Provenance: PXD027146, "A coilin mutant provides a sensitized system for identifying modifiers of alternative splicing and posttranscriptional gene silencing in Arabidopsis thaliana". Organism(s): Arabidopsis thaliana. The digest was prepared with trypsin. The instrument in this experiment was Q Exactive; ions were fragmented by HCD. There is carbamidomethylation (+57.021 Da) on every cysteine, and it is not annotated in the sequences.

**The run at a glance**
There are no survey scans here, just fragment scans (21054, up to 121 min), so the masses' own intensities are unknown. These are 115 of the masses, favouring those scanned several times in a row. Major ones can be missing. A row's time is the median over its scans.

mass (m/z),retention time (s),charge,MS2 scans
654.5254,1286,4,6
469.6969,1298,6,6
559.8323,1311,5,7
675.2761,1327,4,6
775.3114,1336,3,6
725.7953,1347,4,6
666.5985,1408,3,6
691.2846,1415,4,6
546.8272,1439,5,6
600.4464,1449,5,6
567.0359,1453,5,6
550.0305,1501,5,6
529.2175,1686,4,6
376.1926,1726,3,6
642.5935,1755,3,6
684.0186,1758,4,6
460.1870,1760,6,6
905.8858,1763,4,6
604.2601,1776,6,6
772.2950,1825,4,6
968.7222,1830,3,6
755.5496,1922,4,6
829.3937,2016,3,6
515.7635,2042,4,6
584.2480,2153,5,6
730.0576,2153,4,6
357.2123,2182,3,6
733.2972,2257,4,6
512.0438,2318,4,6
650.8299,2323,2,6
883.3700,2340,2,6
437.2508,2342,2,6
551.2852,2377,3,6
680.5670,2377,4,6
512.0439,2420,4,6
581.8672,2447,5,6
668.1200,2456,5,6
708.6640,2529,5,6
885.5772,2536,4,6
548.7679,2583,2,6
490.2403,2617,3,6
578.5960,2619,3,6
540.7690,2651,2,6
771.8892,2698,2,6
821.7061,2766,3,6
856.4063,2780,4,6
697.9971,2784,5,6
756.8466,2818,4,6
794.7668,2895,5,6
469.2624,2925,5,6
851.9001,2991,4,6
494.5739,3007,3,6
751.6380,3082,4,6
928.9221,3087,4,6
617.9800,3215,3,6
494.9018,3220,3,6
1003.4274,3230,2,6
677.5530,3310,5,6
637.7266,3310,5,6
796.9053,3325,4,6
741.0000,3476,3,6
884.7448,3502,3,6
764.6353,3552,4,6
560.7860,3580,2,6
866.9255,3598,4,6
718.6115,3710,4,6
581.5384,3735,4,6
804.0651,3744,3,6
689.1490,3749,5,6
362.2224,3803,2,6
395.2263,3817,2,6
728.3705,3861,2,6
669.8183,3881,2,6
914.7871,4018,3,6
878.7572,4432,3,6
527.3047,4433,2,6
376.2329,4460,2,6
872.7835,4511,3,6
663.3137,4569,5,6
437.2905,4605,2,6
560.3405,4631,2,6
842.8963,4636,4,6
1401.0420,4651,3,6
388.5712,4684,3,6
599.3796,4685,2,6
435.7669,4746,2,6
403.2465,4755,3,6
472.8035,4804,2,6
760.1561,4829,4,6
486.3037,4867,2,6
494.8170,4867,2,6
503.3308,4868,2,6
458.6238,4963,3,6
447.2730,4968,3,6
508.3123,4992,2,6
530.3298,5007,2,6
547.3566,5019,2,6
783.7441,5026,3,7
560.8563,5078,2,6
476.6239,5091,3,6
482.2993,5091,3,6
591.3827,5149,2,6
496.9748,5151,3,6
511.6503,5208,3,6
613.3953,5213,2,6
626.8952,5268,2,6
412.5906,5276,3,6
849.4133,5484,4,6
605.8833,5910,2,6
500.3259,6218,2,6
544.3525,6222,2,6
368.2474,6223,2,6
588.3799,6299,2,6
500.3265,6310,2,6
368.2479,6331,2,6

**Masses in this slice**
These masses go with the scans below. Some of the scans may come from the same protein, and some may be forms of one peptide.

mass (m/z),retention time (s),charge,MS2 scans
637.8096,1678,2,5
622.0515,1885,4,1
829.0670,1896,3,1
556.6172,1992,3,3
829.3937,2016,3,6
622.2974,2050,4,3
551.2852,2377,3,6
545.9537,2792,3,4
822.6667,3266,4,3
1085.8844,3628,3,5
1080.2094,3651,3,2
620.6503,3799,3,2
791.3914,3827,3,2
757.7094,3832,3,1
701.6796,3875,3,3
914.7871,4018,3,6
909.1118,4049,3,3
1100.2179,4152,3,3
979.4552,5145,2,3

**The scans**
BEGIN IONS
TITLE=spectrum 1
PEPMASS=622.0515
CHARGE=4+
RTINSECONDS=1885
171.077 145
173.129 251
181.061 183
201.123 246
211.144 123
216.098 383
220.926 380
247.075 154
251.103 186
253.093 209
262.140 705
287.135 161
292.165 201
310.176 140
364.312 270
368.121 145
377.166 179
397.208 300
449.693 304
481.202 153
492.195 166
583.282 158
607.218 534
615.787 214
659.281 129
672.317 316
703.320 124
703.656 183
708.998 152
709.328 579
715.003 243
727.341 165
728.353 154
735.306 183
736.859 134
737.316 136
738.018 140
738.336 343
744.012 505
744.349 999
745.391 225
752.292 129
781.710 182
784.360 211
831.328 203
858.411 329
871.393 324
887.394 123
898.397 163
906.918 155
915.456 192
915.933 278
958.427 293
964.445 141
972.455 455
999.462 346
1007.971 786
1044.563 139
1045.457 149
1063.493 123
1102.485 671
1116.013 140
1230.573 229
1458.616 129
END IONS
Peptide call: AALSQANNGWNKKGSSSGGSWSYK (prob. 0.99)
Protein: Coilin (COIL, Q8RWK8)
Annotated peaks:
y21+++ isotope 744.349
y19++ 1007.971
y11 1102.485
y6-H2O 709.328
y21+++ 744.012
y18++ 972.455
internal SQ 216.098
y19-NH3++ 999.462
y16++ 858.411
y8 871.393
y19+++ 672.317
y3 397.208
y9 958.427
internal LS-CO 173.129
internal LS 201.123
y20+++ 715.003
y12 1230.573
y12++ 615.787
y7 784.360
y2-H2O 292.165
internal SY 251.103
y22+++ 781.710
y6 727.341
internal SQA 287.135
y4 583.282
y17-NH3++ 906.918
y14-NH3++ 728.353
y10 1045.457
y2 310.176
y14++ 736.859
y20-NH3++ 1063.493

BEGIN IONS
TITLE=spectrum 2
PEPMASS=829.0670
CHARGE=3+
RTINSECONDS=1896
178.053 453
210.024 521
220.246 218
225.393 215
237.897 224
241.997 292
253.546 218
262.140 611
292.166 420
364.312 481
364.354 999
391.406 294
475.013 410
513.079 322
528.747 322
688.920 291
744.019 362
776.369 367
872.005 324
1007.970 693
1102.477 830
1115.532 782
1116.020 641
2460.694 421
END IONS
Peptide call: AALSQANNGWNKKGSSSGGSWSYK (prob. 0.60)
Protein: Coilin (COIL, Q8RWK8), if the peptide is right
Annotated peaks:
y11 1102.477
y21++ 1115.532
y19++ 1007.970
y2-H2O 292.166

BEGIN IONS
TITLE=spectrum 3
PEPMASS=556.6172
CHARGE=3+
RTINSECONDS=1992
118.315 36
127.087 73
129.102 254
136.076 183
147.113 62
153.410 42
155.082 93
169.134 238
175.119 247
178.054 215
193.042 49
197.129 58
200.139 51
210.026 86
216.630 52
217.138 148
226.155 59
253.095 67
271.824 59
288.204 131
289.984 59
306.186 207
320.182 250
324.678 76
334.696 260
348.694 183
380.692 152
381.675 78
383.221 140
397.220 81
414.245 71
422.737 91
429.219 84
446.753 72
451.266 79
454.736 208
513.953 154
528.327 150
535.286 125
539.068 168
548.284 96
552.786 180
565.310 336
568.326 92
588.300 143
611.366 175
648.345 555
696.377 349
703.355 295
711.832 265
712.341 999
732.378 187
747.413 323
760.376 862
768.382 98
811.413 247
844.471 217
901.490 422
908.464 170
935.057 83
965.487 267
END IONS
Peptide call: ALRGSAM(+15.99)GPVM(+15.99)NYLR (prob. 0.99)
Protein: Coilin (COIL, Q8RWK8)
Annotated peaks:
y5 712.341
b8 760.376
y5-CH4SO 648.345
y8-CH4SO 901.490
b8-CH4SO 696.377
y4 565.310
y6-CH4SO 747.413
b7 703.355
y8 965.487
y6 811.413
y1 175.119
y7-CH4SO 844.471
y7++ 454.736
a8 732.378
immonium Y 136.076
y7 908.464
b8++ 380.692
y2 288.204
precursor-CH4SO+++ 535.286
y4-NH3 548.284
y7-CH4SO++ 422.737
b9++ 429.219
y3 451.266
internal LRGS 414.245

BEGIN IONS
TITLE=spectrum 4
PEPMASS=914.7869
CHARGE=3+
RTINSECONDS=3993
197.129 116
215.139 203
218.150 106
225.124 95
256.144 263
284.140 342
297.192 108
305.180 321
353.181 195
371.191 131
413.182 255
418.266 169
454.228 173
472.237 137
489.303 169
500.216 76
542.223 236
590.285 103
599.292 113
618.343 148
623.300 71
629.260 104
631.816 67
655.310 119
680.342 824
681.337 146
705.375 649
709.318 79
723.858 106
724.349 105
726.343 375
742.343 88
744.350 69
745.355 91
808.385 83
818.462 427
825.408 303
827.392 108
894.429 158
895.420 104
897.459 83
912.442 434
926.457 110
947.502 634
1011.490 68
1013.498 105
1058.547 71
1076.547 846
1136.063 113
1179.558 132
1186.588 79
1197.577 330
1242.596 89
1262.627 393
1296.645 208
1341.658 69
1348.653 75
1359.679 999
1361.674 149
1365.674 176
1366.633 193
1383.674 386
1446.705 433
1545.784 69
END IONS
Peptide call: ELQTPAKENGEVSPWEELSEALSAK (prob. 0.99)
Protein: Coilin (COIL, Q8RWK8)
Annotated peaks:
y12 1359.679
y10 1076.547
y12++ 680.342
y7 705.375
y9 947.502
y13 1446.705
y8 818.462
y11 1262.627
b13 1383.674
internal PW 284.140
b11 1197.577
y3 305.180
internal PW-CO 256.144
internal PWE 413.182
internal PWEE 542.223
b12 1296.645
a2 215.139
b3-H2O 353.181
b13-NH3 1366.633
b13-H2O 1365.674
b4-H2O 454.228
y4 418.266
y5 489.303
y6 618.343
b4 472.237
b11-H2O 1179.558
b3 371.191
internal PWEEL 655.310
b11++ 599.292
y21++ 1136.063
internal PAK 297.192
y13++ 723.858
y2 218.150
b11-H2O++ 590.285
b2-H2O 225.124
internal PWEELS 742.343
b8 897.459
y22++ 1186.588
internal SPWE 500.216
b6-NH3 623.300
y10-H2O 1058.547
y14 1545.784
y12-H2O 1341.658
y11++ 631.816

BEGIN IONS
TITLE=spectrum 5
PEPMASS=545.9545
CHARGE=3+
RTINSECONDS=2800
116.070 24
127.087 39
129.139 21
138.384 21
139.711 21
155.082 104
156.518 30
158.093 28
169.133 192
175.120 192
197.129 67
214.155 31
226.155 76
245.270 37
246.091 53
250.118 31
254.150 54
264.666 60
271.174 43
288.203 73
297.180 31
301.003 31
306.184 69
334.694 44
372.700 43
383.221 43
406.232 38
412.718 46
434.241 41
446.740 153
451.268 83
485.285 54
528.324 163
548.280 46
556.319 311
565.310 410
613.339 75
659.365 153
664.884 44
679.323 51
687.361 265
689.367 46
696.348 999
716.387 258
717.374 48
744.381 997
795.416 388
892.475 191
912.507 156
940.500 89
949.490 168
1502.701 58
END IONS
Against scan 3, the neutral mass is about 31.99 Da lighter. Shared peaks include that scan's y1, y2, y3 and y4.
Peptide call: ALRGSAMGPVMNYLR (prob. 0.99)
Protein: Coilin (COIL, Q8RWK8)
Annotated peaks:
y5 696.348
b8 744.381
y4 565.310
y6 795.416
b6 556.319
b7 687.361
a8 716.387
internal PV-CO 169.133
y1 175.120
y7 892.475
y8 949.490
a6 528.324
a10 912.507
a7 659.365
y7++ 446.740
internal GP 155.082
b10 940.500
y3 451.268
y2 288.203
internal PV 197.129
internal GPV 254.150
b5 485.285
internal MN 246.091
y5-NH3 679.323
y4-NH3 548.280
b8++ 372.700
y2-NH3 271.174
y3-NH3 434.241
internal GP-CO 127.087
y1-NH3 158.093

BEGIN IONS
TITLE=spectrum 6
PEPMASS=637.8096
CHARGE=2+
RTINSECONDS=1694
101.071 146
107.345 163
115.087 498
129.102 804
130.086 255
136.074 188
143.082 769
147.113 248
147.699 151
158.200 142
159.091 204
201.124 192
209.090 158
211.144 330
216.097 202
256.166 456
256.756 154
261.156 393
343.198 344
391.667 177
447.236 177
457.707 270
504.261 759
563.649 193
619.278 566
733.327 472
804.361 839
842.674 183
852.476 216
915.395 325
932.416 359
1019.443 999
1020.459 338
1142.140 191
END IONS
Peptide call: AALSQANN(+0.98)GWNK (prob. 0.95)
Protein: Coilin (COIL, Q8RWK8)
Annotated peaks:
y9 1019.443
y7 804.361
y1-H2O 129.102
b2 143.082
y4 504.261
y5 619.278
a2 115.087
y6 733.327
b3 256.166
y2 261.156
y8 932.416
b4 343.198
y8-NH3 915.395
y1-NH3 130.086
y1 147.113
immonium W 159.091
internal SQ 216.097
internal LS 201.124
y3 447.236
immonium Q 101.071

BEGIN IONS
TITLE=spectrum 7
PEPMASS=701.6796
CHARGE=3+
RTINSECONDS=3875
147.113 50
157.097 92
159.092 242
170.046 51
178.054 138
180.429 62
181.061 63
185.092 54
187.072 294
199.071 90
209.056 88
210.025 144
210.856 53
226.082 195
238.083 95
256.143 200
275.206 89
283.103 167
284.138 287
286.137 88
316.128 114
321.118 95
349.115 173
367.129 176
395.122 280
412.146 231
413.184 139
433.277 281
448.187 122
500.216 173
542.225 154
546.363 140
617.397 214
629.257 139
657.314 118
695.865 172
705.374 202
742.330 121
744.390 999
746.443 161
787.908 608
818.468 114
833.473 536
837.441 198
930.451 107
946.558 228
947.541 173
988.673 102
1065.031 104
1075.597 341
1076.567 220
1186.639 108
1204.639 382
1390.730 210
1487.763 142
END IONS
Peptide call: ENGEVSPWEELSEALSAKK (prob. 0.99)
Protein: Coilin (COIL, Q8RWK8)
Annotated peaks:
y13++ 744.390
y14++ 787.908
y8 833.473
y11 1204.639
y10 1075.597
internal GE 187.072
internal PW 284.138
y4 433.277
immonium W 159.092
b4-H2O 412.146
y9 946.558
y6 617.397
y12 1390.730
internal PW-CO 256.143
y15++ 837.441
b2-H2O 226.082
internal SPWE 500.216
y12++ 695.865
b3-H2O 283.103
y7 746.443
internal PWEE 542.225
y13 1487.763
y5 546.363
internal PWE 413.184
internal WE 316.128
y11-H2O 1186.639
internal SP-CO 157.097
y2 275.206
internal GEV 286.137
internal SP 185.092
y1 147.113

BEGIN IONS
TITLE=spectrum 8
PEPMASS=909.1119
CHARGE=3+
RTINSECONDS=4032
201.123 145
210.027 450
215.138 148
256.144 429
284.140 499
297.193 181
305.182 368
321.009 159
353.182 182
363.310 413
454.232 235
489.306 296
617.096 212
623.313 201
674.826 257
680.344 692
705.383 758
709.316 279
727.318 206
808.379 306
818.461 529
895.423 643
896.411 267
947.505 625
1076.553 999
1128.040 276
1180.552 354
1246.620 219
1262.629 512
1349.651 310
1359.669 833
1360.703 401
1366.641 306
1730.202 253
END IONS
Peptide call: ELQTPAKEN(-17.03)GEVSPWEELSEALSAK (prob. 0.40)
Protein: Coilin (COIL, Q8RWK8), if the peptide is right
Annotated peaks:
y10 1076.553
y12 1359.669
y7 705.383
y12++ 680.344
y9 947.505
y8 818.461
y11 1262.629
internal PW 284.140
internal PW-CO 256.144
y3 305.182
b11 1180.552
b13 1366.641
y5 489.306
b13-H2O++ 674.826
b4-H2O 454.232
b6-NH3 623.313
b3-H2O 353.182
internal PAK 297.193
a2 215.138
y2-NH3 201.123

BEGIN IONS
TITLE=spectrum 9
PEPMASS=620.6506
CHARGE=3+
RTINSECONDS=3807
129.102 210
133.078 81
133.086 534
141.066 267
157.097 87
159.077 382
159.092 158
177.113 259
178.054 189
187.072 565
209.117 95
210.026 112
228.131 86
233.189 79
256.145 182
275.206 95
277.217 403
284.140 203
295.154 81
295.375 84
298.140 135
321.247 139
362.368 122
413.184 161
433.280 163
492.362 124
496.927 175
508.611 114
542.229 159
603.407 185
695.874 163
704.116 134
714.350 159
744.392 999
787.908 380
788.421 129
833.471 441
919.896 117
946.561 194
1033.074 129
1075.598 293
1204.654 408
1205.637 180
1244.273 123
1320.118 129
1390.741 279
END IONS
Relative to scan 7, this peptide measures about 243.09 Da lighter. Shared peaks include that scan's y8, y9, y10, y11, y12, y12++, y13++ and y14++.
Peptide call: GEVSPWEELSEALSAKK (prob. 0.99)
Protein: Coilin (COIL, Q8RWK8)
Annotated peaks:
y13++ 744.392
b2 187.072
y8 833.471
y11 1204.654
a2 159.077
y14++ 787.908
y10 1075.598
y12 1390.741
y1-H2O 129.102
internal PW 284.140
y9 946.561
internal PW-CO 256.145
y12++ 695.874
y4 433.280
internal PWE 413.184
internal PWEE 542.229
immonium W 159.092
y2 275.206

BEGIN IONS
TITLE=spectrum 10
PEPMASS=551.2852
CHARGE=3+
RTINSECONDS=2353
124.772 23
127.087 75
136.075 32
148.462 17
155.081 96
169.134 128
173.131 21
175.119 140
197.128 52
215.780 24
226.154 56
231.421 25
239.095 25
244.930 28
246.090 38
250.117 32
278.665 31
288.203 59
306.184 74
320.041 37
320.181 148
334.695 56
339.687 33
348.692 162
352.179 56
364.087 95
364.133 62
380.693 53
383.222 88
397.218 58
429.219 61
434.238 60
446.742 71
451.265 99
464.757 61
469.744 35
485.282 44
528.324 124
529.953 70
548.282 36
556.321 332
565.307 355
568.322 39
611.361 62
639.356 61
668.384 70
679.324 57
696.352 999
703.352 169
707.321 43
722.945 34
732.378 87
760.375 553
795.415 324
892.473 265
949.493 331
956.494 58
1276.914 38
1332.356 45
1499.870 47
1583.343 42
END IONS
Relative to scan 3, this peptide measures about 16.00 Da lighter. Shared peaks include that scan's b7, b8, b8++, b9++, y1, y2, y3 and y4. Shifted by that mass, divided by the ion's charge: that scan's y5 to 696.352, y6 to 795.415, y7 to 892.473, y7++ to 446.742, y8 to 949.493.
Peptide call: ALRGSAM(+15.99)GPVMNYLR (prob. 0.99)
Protein: Coilin (COIL, Q8RWK8)
Annotated peaks:
y5 696.352
b8 760.375
y4 565.307
b6 556.321
y8 949.493
y6 795.415
y7 892.473
b7 703.352
y1 175.119
internal PV-CO 169.134
a6 528.324
y3 451.265
internal GP 155.081
a8 732.378
internal GP-CO 127.087
y7++ 446.742
precursor-CH4SO+++ 529.953
b9++ 429.219
b7-CH4SO 639.356
y3-NH3 434.238
y2 288.203
b10 956.494
y5-NH3 679.324
b7++ 352.179
b8++ 380.693
internal PV 197.128
b5 485.282
internal MN 246.090
y4-NH3 548.282
b10-H2O++ 469.744
immonium Y 136.075
b6++ 278.665

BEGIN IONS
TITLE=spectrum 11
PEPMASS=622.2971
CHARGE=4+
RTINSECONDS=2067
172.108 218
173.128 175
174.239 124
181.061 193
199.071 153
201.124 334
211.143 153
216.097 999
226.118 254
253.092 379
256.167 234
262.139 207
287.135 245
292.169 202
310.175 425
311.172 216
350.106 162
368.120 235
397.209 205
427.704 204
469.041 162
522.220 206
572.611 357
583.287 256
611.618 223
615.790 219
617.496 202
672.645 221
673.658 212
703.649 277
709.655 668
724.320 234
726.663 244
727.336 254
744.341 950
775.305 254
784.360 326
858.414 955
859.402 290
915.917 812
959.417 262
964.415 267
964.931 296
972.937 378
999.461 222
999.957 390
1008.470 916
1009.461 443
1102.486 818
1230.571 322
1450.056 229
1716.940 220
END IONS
Compared with scan 1, this peptide measures about 0.98 Da heavier. Shared peaks include that scan's y3, y4, y6, y7, y11, y12, y12++ and y16++. Shifted by that mass, divided by the ion's charge: that scan's y18++ to 972.937, y19++ to 1008.470, y19+++ to 672.645, y21+++ to 744.341.
Peptide call: AALSQANN(+0.98)GWNKKGSSSGGSWSYK (prob. 0.95)
Protein: Coilin (COIL, Q8RWK8)
Annotated peaks:
internal SQ 216.097
y16++ 858.414
y21+++ 744.341
y19++ 1008.470
y11 1102.486
y17++ 915.917
y2 310.175
y19-NH3++ 999.957
y18++ 972.937
y16+++ 572.611
internal LS 201.124
y7 784.360
y12 1230.571
y18-NH3++ 964.415
y4 583.287
y6 727.336
internal SQA 287.135
b3 256.167
y19-H2O++ 999.461
y19+++ 672.645
y12++ 615.790
y3 397.209
internal LS-CO 173.128

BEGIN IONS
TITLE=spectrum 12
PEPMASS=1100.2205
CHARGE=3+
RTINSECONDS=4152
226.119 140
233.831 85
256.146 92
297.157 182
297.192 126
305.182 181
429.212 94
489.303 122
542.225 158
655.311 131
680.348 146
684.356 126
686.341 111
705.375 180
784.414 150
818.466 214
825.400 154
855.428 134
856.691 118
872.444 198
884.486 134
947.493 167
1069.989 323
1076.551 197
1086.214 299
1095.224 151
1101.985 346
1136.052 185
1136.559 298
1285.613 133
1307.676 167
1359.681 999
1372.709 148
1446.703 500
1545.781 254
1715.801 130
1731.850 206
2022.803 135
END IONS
Peptide call: (+43.01)-LSANKELQTPAKENGEVSPWEELSEALSAK (prob. 0.40)
Protein: Coilin (COIL, Q8RWK8), if the peptide is right
Annotated peaks:
y12 1359.681
y13 1446.703
y21++ isotope 1136.559
y14 1545.781
y8 818.466
y16 1731.850
y10 1076.551
y21++ 1136.052
b3-H2O 297.157
y3 305.182
y7 705.375
b12-NH3 1307.676
y9 947.493
internal PWEE 542.225
b14++ 784.414
y12++ 680.348
b2-H2O 226.119
internal PWEEL 655.311
internal PAK 297.192
y5 489.303
b6 686.341
b4 429.212

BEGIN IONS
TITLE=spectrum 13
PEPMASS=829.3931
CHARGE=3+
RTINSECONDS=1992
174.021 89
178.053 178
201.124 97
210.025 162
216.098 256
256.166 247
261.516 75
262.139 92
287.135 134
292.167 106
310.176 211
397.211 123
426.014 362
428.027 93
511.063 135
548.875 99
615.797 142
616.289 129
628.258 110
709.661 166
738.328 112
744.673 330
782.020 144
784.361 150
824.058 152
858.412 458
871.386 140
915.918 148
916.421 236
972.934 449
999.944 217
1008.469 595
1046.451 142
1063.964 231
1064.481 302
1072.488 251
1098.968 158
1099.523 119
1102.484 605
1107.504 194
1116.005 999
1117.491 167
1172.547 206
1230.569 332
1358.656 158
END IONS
Same neutral mass as scan 11, in a different charge state. The peaks in common include scan 11's y7, y11, y12, y12++, y16++, y17++, y18++ and y19++.
Peptide call: AALSQANN(+0.98)GWNKKGSSSGGSWSYK (prob. 0.95)
Protein: Coilin (COIL, Q8RWK8)
Annotated peaks:
y21++ 1116.005
y11 1102.484
y19++ 1008.469
y16++ 858.412
y18++ 972.934
y12 1230.569
internal SQ 216.098
y20++ 1072.488
b3 256.166
y17++ isotope 916.421
y20-NH3++ 1063.964
y19-NH3++ 999.944
y2 310.176
y22++ 1172.547
y21-NH3++ 1107.504
y13 1358.656
y7 784.361
y17++ 915.918
y12++ 615.797
y8 871.386
internal SQA 287.135
y3 397.211
y2-H2O 292.167
internal LS 201.124

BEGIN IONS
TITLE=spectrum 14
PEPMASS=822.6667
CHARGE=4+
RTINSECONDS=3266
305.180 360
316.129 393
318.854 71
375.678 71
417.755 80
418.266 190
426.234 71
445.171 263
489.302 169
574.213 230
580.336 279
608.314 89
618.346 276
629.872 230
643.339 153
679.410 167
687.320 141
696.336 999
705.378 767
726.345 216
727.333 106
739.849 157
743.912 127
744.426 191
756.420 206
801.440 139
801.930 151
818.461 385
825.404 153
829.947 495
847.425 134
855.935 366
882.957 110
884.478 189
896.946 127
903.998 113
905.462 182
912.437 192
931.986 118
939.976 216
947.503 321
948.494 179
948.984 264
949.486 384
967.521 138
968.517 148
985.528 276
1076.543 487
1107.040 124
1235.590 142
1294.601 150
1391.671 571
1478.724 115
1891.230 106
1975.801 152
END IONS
Compared with scan 4, this peptide measures about 545.30 Da heavier. Recurring here: scan 4's y3, y4, y5, y6, y7, y8, y9 and y10.
Peptide call: LSANKELQTPAKENGEVSPW(+31.99)EELSEALSAK (prob. 0.90)
Protein: Coilin (COIL, Q8RWK8)
Annotated peaks:
y12++ 696.336
y7 705.378
y12 1391.671
y10 1076.543
internal PW(+31.99) 316.129
y8 818.461
b18++ isotope 949.486
b16++ 855.935
y3 305.180
y9 947.503
b9 985.528
y6 618.346
b18++ 948.984
internal PW(+31.99)E 445.171
internal PW(+31.99)EE 574.213
b18-H2O++ 939.976
b7 756.420
y4 418.266
b8 884.478
b17++ 905.462
y5 489.302
y13++ 739.849
b6 643.339
y11 1294.601
b9-H2O isotope 968.517
b22++ 1235.590
y8-NH3 801.440
b9-H2O 967.521
b16-NH3++ 847.425
b17-NH3++ 896.946
internal PAKE 426.234

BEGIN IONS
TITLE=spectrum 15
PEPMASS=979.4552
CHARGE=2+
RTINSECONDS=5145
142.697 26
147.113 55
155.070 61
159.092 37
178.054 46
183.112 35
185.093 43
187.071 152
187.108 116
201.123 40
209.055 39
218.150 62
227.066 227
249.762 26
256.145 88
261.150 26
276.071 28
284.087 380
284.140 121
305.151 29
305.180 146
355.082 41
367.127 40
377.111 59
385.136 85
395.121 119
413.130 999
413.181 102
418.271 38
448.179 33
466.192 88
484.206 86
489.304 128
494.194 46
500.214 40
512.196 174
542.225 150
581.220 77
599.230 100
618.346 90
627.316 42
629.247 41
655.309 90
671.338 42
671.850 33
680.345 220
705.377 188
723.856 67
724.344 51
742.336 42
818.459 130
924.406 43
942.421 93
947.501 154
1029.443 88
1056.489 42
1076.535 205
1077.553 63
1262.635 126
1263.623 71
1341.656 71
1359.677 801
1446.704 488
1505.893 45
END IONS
Against scan 4, the neutral mass is about 784.44 Da lighter. Shared peaks include scan 4's y8, y9, y10, y11, y12, y12++, y13 and y13++. Moved by the same mass: that scan's b11 to 413.130 (b4 here), b12 to 512.196 (b5 here), b13 to 599.230 (b6 here).
Peptide call: EN(-17.03)GEVSPWEELSEALSAK (prob. 0.75)
Protein: Coilin (COIL, Q8RWK8), if the peptide is right
Annotated peaks:
b4 413.130
y12 1359.677
y13 1446.704
b3 284.087
b2 227.066
y12++ 680.345
y10 1076.535
y7 705.377
b5 512.196
y9 947.501
internal GE 187.071
internal PWEE 542.225
y3 305.180
y8 818.459
y5 489.304
y11 1262.635
internal PW 284.140
b4-H2O 395.121
internal VS 187.108
internal PWE 413.181
b6 599.230
y6 618.346
internal PWEEL 655.309
internal PW-CO 256.145
a5 484.206
a4 385.136
b6-H2O 581.220
y12-H2O 1341.656
y13++ 723.856
y2 218.150
y1 147.113
b5-H2O 494.194
internal SP 185.093
internal PWEELS 742.336
y12-H2O++ 671.338
y2-NH3 201.123
internal SPWE 500.214
b2-H2O 209.055
y4 418.271
immonium W 159.092

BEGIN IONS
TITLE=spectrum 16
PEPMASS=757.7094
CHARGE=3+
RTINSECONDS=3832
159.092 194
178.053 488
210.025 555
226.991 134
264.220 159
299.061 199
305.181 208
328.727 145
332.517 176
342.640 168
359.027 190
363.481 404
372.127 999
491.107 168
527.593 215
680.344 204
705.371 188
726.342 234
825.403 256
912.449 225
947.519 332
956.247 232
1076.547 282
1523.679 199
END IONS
Against scan 4, this peptide measures about 471.23 Da lighter. The peaks in common include scan 4's y3, y7, y9, y10 and y12++. Shifted by that mass: that scan's b11 to 726.342 (b7 here), b12 to 825.403 (b8 here), b13 to 912.449 (b9 here).
Peptide call: PAKENGEVSPWEELSEALSAK (prob. 0.90)
Protein: Coilin (COIL, Q8RWK8)
Annotated peaks:
y9 947.519
y10 1076.547
b8 825.403
b7 726.342
b9 912.449
y3 305.181
y12++ 680.344
immonium W 159.092
y7 705.371

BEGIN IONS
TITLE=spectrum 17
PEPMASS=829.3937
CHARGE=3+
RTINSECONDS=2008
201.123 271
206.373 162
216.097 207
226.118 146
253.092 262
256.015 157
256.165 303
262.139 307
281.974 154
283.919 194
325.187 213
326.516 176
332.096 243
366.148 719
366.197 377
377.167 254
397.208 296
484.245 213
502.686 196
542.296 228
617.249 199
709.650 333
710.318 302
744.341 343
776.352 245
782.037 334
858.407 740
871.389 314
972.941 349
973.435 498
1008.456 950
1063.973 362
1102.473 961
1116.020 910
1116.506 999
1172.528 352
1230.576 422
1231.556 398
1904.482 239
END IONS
Same neutral mass as scan 11, at another charge. Shared peaks include scan 11's b3, y3, y11, y12, y16++, y18++, y19++ and y21+++.
Peptide call: AALSQANN(+0.98)GWNKKGSSSGGSWSYK (prob. 0.85); alternatively AALSQAN(+0.98)NGWNKKGSSSGGSWSYK (prob. 0.05)
The fragments leave the site open.
Protein: Coilin (COIL, Q8RWK8)
Annotated peaks (top candidate):
y11 1102.473
y19++ 1008.456
y21++ 1116.020
y16++ 858.407
y18++ isotope 973.435
y12 1230.576
y20-NH3++ 1063.973
y22++ 1172.528
y18++ 972.941
y21+++ 744.341
y22+++ 782.037
y8 871.389
b3 256.165
y6-NH3 710.318
y3 397.208
internal LS 201.123
b6 542.296
b4-H2O 325.187
internal SQ 216.097

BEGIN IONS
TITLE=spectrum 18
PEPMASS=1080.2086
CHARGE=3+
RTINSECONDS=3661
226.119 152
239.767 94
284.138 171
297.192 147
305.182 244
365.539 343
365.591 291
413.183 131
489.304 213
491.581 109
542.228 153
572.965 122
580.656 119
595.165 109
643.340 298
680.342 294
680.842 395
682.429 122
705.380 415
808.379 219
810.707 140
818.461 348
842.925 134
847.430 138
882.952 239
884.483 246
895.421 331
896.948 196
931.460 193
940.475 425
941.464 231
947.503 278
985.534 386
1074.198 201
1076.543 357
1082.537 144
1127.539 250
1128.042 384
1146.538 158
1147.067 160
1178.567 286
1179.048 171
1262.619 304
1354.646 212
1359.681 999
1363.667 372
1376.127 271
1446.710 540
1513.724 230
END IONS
Peptide call: LSANKELQTPAKEN(-17.03)GEVSPWEELSEALSAK (prob. 0.35)
Protein: Coilin (COIL, Q8RWK8), if the peptide is right
Annotated peaks:
y12 1359.681
y13 1446.710
b18++ 940.475
y7 705.380
y12++ isotope 680.842
b9 985.534
y21++ isotope 1128.042
y10 1076.543
y8 818.461
y11 1262.619
b6 643.340
y12++ 680.342
y9 947.503
y21++ 1127.539
b8 884.483
y3 305.182
y5 489.304
y25-NH3++ 1354.646
precursor-H2O+++ 1074.198
b17++ 896.948
b18-H2O++ 931.460
internal PW 284.138
internal PWEE 542.228
internal PAK 297.192
b16++ 847.430
internal PWE 413.183

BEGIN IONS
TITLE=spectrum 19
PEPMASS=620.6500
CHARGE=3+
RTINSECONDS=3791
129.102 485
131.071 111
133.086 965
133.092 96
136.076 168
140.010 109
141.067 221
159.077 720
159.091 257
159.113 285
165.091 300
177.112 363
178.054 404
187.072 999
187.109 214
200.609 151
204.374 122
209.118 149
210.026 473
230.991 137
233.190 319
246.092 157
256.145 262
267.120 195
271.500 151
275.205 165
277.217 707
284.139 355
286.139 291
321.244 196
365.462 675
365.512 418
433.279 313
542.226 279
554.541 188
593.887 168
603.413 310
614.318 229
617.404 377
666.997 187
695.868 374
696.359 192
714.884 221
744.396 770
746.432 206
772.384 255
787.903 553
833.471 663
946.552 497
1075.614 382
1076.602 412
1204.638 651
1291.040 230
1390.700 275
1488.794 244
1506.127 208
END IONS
The same precursor as scan 9 and at about the same time. Shared peaks include scan 9's y4, y8, y9, y10, y11, y12++, y13++ and y14++.
Peptide call: GEVSPWEELSEALSAKK (prob. 0.99)
Protein: Coilin (COIL, Q8RWK8)
Annotated peaks:
b2 187.072
y13++ 744.396
a2 159.077
y8 833.471
y11 1204.638
y14++ 787.903
y9 946.552
y1-H2O 129.102
y10 1075.614
y6 617.404
y12++ 695.868
y4 433.279
b3 286.139
internal PWEE 542.226
y12 1390.700
immonium W 159.091
y7 746.432
y2 275.205

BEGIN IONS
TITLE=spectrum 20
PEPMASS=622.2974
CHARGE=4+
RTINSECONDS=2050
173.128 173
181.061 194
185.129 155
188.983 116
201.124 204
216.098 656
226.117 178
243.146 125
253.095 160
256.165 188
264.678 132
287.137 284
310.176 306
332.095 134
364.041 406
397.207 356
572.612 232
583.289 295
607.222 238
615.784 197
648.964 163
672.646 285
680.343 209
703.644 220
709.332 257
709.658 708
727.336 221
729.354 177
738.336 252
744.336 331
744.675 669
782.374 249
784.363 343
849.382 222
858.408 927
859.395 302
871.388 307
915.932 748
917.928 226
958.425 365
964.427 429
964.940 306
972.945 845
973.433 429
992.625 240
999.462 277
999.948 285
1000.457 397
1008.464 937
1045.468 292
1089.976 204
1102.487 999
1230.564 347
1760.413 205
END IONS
Same precursor as scan 11 and at about the same time. Shared peaks include that scan's y12++, y16++, y16+++, y17++, y18++, y19++, y19+++ and y21+++.
Peptide call: AALSQANN(+0.98)GWNKKGSSSGGSWSYK (prob. 0.95)
Protein: Coilin (COIL, Q8RWK8)
Annotated peaks:
y11 1102.487
y19++ 1008.464
y16++ 858.408
y18++ 972.945
y17++ 915.932
y21+++ isotope 744.675
internal SQ 216.098
y18-NH3++ 964.427
y19-NH3++ isotope 1000.457
y9 958.425
y3 397.207
y12 1230.564
y7 784.363
y21+++ 744.336
y8 871.388
y2 310.176
y4 583.289
y10 1045.468
y19+++ 672.646
y19-NH3++ 999.948
internal SQA 287.137
y19-H2O++ 999.462
y6-H2O 709.332
y16+++ 572.612
y6 727.336
internal LS 201.124
y12++ 615.784
b3 256.165
internal LS-CO 173.128
y18+++ 648.964
internal AL 185.129
internal NK 243.146

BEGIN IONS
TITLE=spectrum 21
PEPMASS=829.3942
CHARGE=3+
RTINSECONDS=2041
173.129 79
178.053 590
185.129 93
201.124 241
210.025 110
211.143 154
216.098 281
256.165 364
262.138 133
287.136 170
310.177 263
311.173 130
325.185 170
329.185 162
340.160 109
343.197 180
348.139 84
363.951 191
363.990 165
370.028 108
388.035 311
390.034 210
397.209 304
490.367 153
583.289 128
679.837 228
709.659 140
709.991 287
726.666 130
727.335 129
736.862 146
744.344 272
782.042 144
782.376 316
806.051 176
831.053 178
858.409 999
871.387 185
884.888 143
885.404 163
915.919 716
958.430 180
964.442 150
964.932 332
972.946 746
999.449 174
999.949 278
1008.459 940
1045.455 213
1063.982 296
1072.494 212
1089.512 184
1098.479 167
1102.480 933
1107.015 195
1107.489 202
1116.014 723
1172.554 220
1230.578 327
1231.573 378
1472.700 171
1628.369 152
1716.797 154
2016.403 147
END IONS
The same neutral mass as scan 20, in a different charge state and at about the same time. The peaks in common include scan 20's y10, y11, y12, y16++, y17++, y18++, y19++ and y21+++.
Peptide call: AALSQANN(+0.98)GWNKKGSSSGGSWSYK (prob. 0.95)
Protein: Coilin (COIL, Q8RWK8)
Annotated peaks:
y16++ 858.409
y19++ 1008.459
y11 1102.480
y18++ 972.946
y21++ 1116.014
y17++ 915.919
y12 isotope 1231.573
b3 256.165
y12 1230.578
y22+++ isotope 782.376
y3 397.209
y20-NH3++ 1063.982
internal SQ 216.098
y19-NH3++ 999.949
y21+++ 744.344
y2 310.177
internal LS 201.124
y13++ 679.837
y22++ 1172.554
y10 1045.455
y20++ 1072.494
y21-NH3++ 1107.489
y21-H2O++ 1107.015
y8 871.387
b4 343.197
y9 958.430
y19-H2O++ 999.449
y14 1472.700
internal SQA 287.136
b4-H2O 325.185
internal LSQ 329.185
y18-NH3++ 964.442
y14++ 736.862
y22+++ 782.042
internal LSQ-H2O 311.173
y6 727.335
y4 583.289
internal AL 185.129
internal LS-CO 173.129

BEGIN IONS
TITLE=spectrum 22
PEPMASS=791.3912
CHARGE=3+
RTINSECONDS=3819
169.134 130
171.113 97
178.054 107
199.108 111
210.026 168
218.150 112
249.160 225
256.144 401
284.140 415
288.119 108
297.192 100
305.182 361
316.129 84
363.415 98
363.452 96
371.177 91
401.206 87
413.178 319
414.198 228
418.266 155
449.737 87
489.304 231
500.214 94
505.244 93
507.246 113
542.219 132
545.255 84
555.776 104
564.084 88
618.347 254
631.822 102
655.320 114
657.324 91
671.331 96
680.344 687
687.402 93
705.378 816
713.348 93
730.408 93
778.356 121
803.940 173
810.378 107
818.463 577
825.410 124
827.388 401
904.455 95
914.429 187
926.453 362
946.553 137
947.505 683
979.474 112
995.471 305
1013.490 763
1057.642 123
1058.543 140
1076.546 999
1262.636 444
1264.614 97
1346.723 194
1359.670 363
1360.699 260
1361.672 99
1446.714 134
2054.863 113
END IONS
Against scan 16, this peptide measures about 101.05 Da heavier. Shared peaks include scan 16's y3, y7, y9, y10 and y12++. Shifted by that mass: scan 16's b7 to 827.388 (b8 here), b8 to 926.453 (b9 here), b9 to 1013.490 (b10 here).
Peptide call: TPAKENGEVSPWEELSEALSAK (prob. 0.99)
Protein: Coilin (COIL, Q8RWK8)
Annotated peaks:
y10 1076.546
y7 705.378
b10 1013.490
y12++ 680.344
y9 947.505
y8 818.463
y11 1262.636
internal PW 284.140
b8 827.388
internal PW-CO 256.144
y12 1359.670
b9 926.453
y3 305.182
b10-H2O 995.471
y6 618.347
y5 489.304
b8++ 414.198
y4 418.266
y10-H2O 1058.543
y13 1446.714
b10++ 507.246
y2 218.150
b2 199.108
internal SEA 288.119
b11++ 555.776
y11++ 631.822
internal PAK 297.192
a2 171.113
internal SPWE 500.214
internal LSEA 401.206
internal WE 316.129

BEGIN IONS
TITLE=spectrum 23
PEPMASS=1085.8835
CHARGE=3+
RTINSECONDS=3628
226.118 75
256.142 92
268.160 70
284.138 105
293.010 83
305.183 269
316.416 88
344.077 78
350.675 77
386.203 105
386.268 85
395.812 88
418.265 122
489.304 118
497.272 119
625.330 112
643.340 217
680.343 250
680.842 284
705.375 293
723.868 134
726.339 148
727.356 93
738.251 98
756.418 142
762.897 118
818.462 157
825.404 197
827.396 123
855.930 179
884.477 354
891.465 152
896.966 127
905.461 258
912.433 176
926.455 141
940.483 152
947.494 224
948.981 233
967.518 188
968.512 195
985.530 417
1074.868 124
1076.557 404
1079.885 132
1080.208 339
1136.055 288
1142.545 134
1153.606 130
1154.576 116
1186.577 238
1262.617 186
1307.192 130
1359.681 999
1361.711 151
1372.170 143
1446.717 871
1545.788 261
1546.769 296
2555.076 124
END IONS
Compared with scan 14, this peptide measures about 32.01 Da lighter. Shared peaks include that scan's b18++, y3, y4, y5, y7, y8, y9 and y10. Shifted by that mass, divided by the ion's charge: that scan's y11 to 1262.617, y12 to 1359.681, y12++ to 680.343.
Peptide call: LSANKELQTPAKENGEVSPWEELSEALSAK (prob. 0.99)
Protein: Coilin (COIL, Q8RWK8)
Annotated peaks:
y12 1359.681
y13 1446.717
b9 985.530
y10 1076.557
b8 884.477
precursor-NH3+++ 1080.208
b29-NH3++ 1546.769
y7 705.375
y21++ 1136.055
y12++ isotope 680.842
y3 305.183
y14 1545.788
b17++ 905.461
y12++ 680.343
y22++ 1186.577
b18++ 948.981
y9 947.494
b6 643.340
b9-NH3 968.512
b9-H2O 967.518
y11 1262.617
b16++ 855.930
y8 818.462
b18-NH3++ 940.483
b7 756.418
y13++ 723.868
precursor-H2O+++ 1079.885
b11 1153.606
b17-NH3++ 896.966
y4 418.265
b5-NH3 497.272
b14++ 762.897
y5 489.304
b6-H2O 625.330
b4 386.203
internal PW 284.138
internal PW-CO 256.142

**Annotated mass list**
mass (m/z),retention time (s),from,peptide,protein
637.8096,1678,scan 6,AALSQANN(+0.98)GWNK,COIL
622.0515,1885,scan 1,AALSQANNGWNKKGSSSGGSWSYK,COIL
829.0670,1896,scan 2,AALSQANNGWNKKGSSSGGSWSYK (uncertain),"COIL, if the peptide is right"
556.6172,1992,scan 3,ALRGSAM(+15.99)GPVM(+15.99)NYLR,COIL
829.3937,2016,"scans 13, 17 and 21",AALSQANN(+0.98)GWNKKGSSSGGSWSYK,COIL
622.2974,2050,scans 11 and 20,AALSQANN(+0.98)GWNKKGSSSGGSWSYK,COIL
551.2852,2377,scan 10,ALRGSAM(+15.99)GPVMNYLR,COIL
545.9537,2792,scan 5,ALRGSAMGPVMNYLR,COIL
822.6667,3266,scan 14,LSANKELQTPAKENGEVSPW(+31.99)EELSEALSAK,COIL
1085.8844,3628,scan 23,LSANKELQTPAKENGEVSPWEELSEALSAK,COIL
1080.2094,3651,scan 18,LSANKELQTPAKEN(-17.03)GEVSPWEELSEALSAK (only a guess),"COIL, if the peptide is right"
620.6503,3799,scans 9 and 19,GEVSPWEELSEALSAKK,COIL
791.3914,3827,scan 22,TPAKENGEVSPWEELSEALSAK,COIL
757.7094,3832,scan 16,PAKENGEVSPWEELSEALSAK,COIL
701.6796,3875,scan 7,ENGEVSPWEELSEALSAKK,COIL
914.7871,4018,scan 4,ELQTPAKENGEVSPWEELSEALSAK,COIL
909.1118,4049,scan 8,ELQTPAKEN(-17.03)GEVSPWEELSEALSAK (only a guess),"COIL, if the peptide is right"
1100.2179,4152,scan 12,(+43.01)-LSANKELQTPAKENGEVSPWEELSEALSAK (only a guess),"COIL, if the peptide is right"
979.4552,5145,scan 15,EN(-17.03)GEVSPWEELSEALSAK (uncertain),"COIL, if the peptide is right"

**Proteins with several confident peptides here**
- Scans 1, 3, 4, 5, 6, 7, 9, 10, 11, 13, 14, 16, 17, 19, 20, 21, 22 and 23: 9 peptides of Coilin (COIL, Q8RWK8). These scans cover residues 534-603 of its 608 residues. Scans 2, 8, 12, 15 and 18 may belong here too.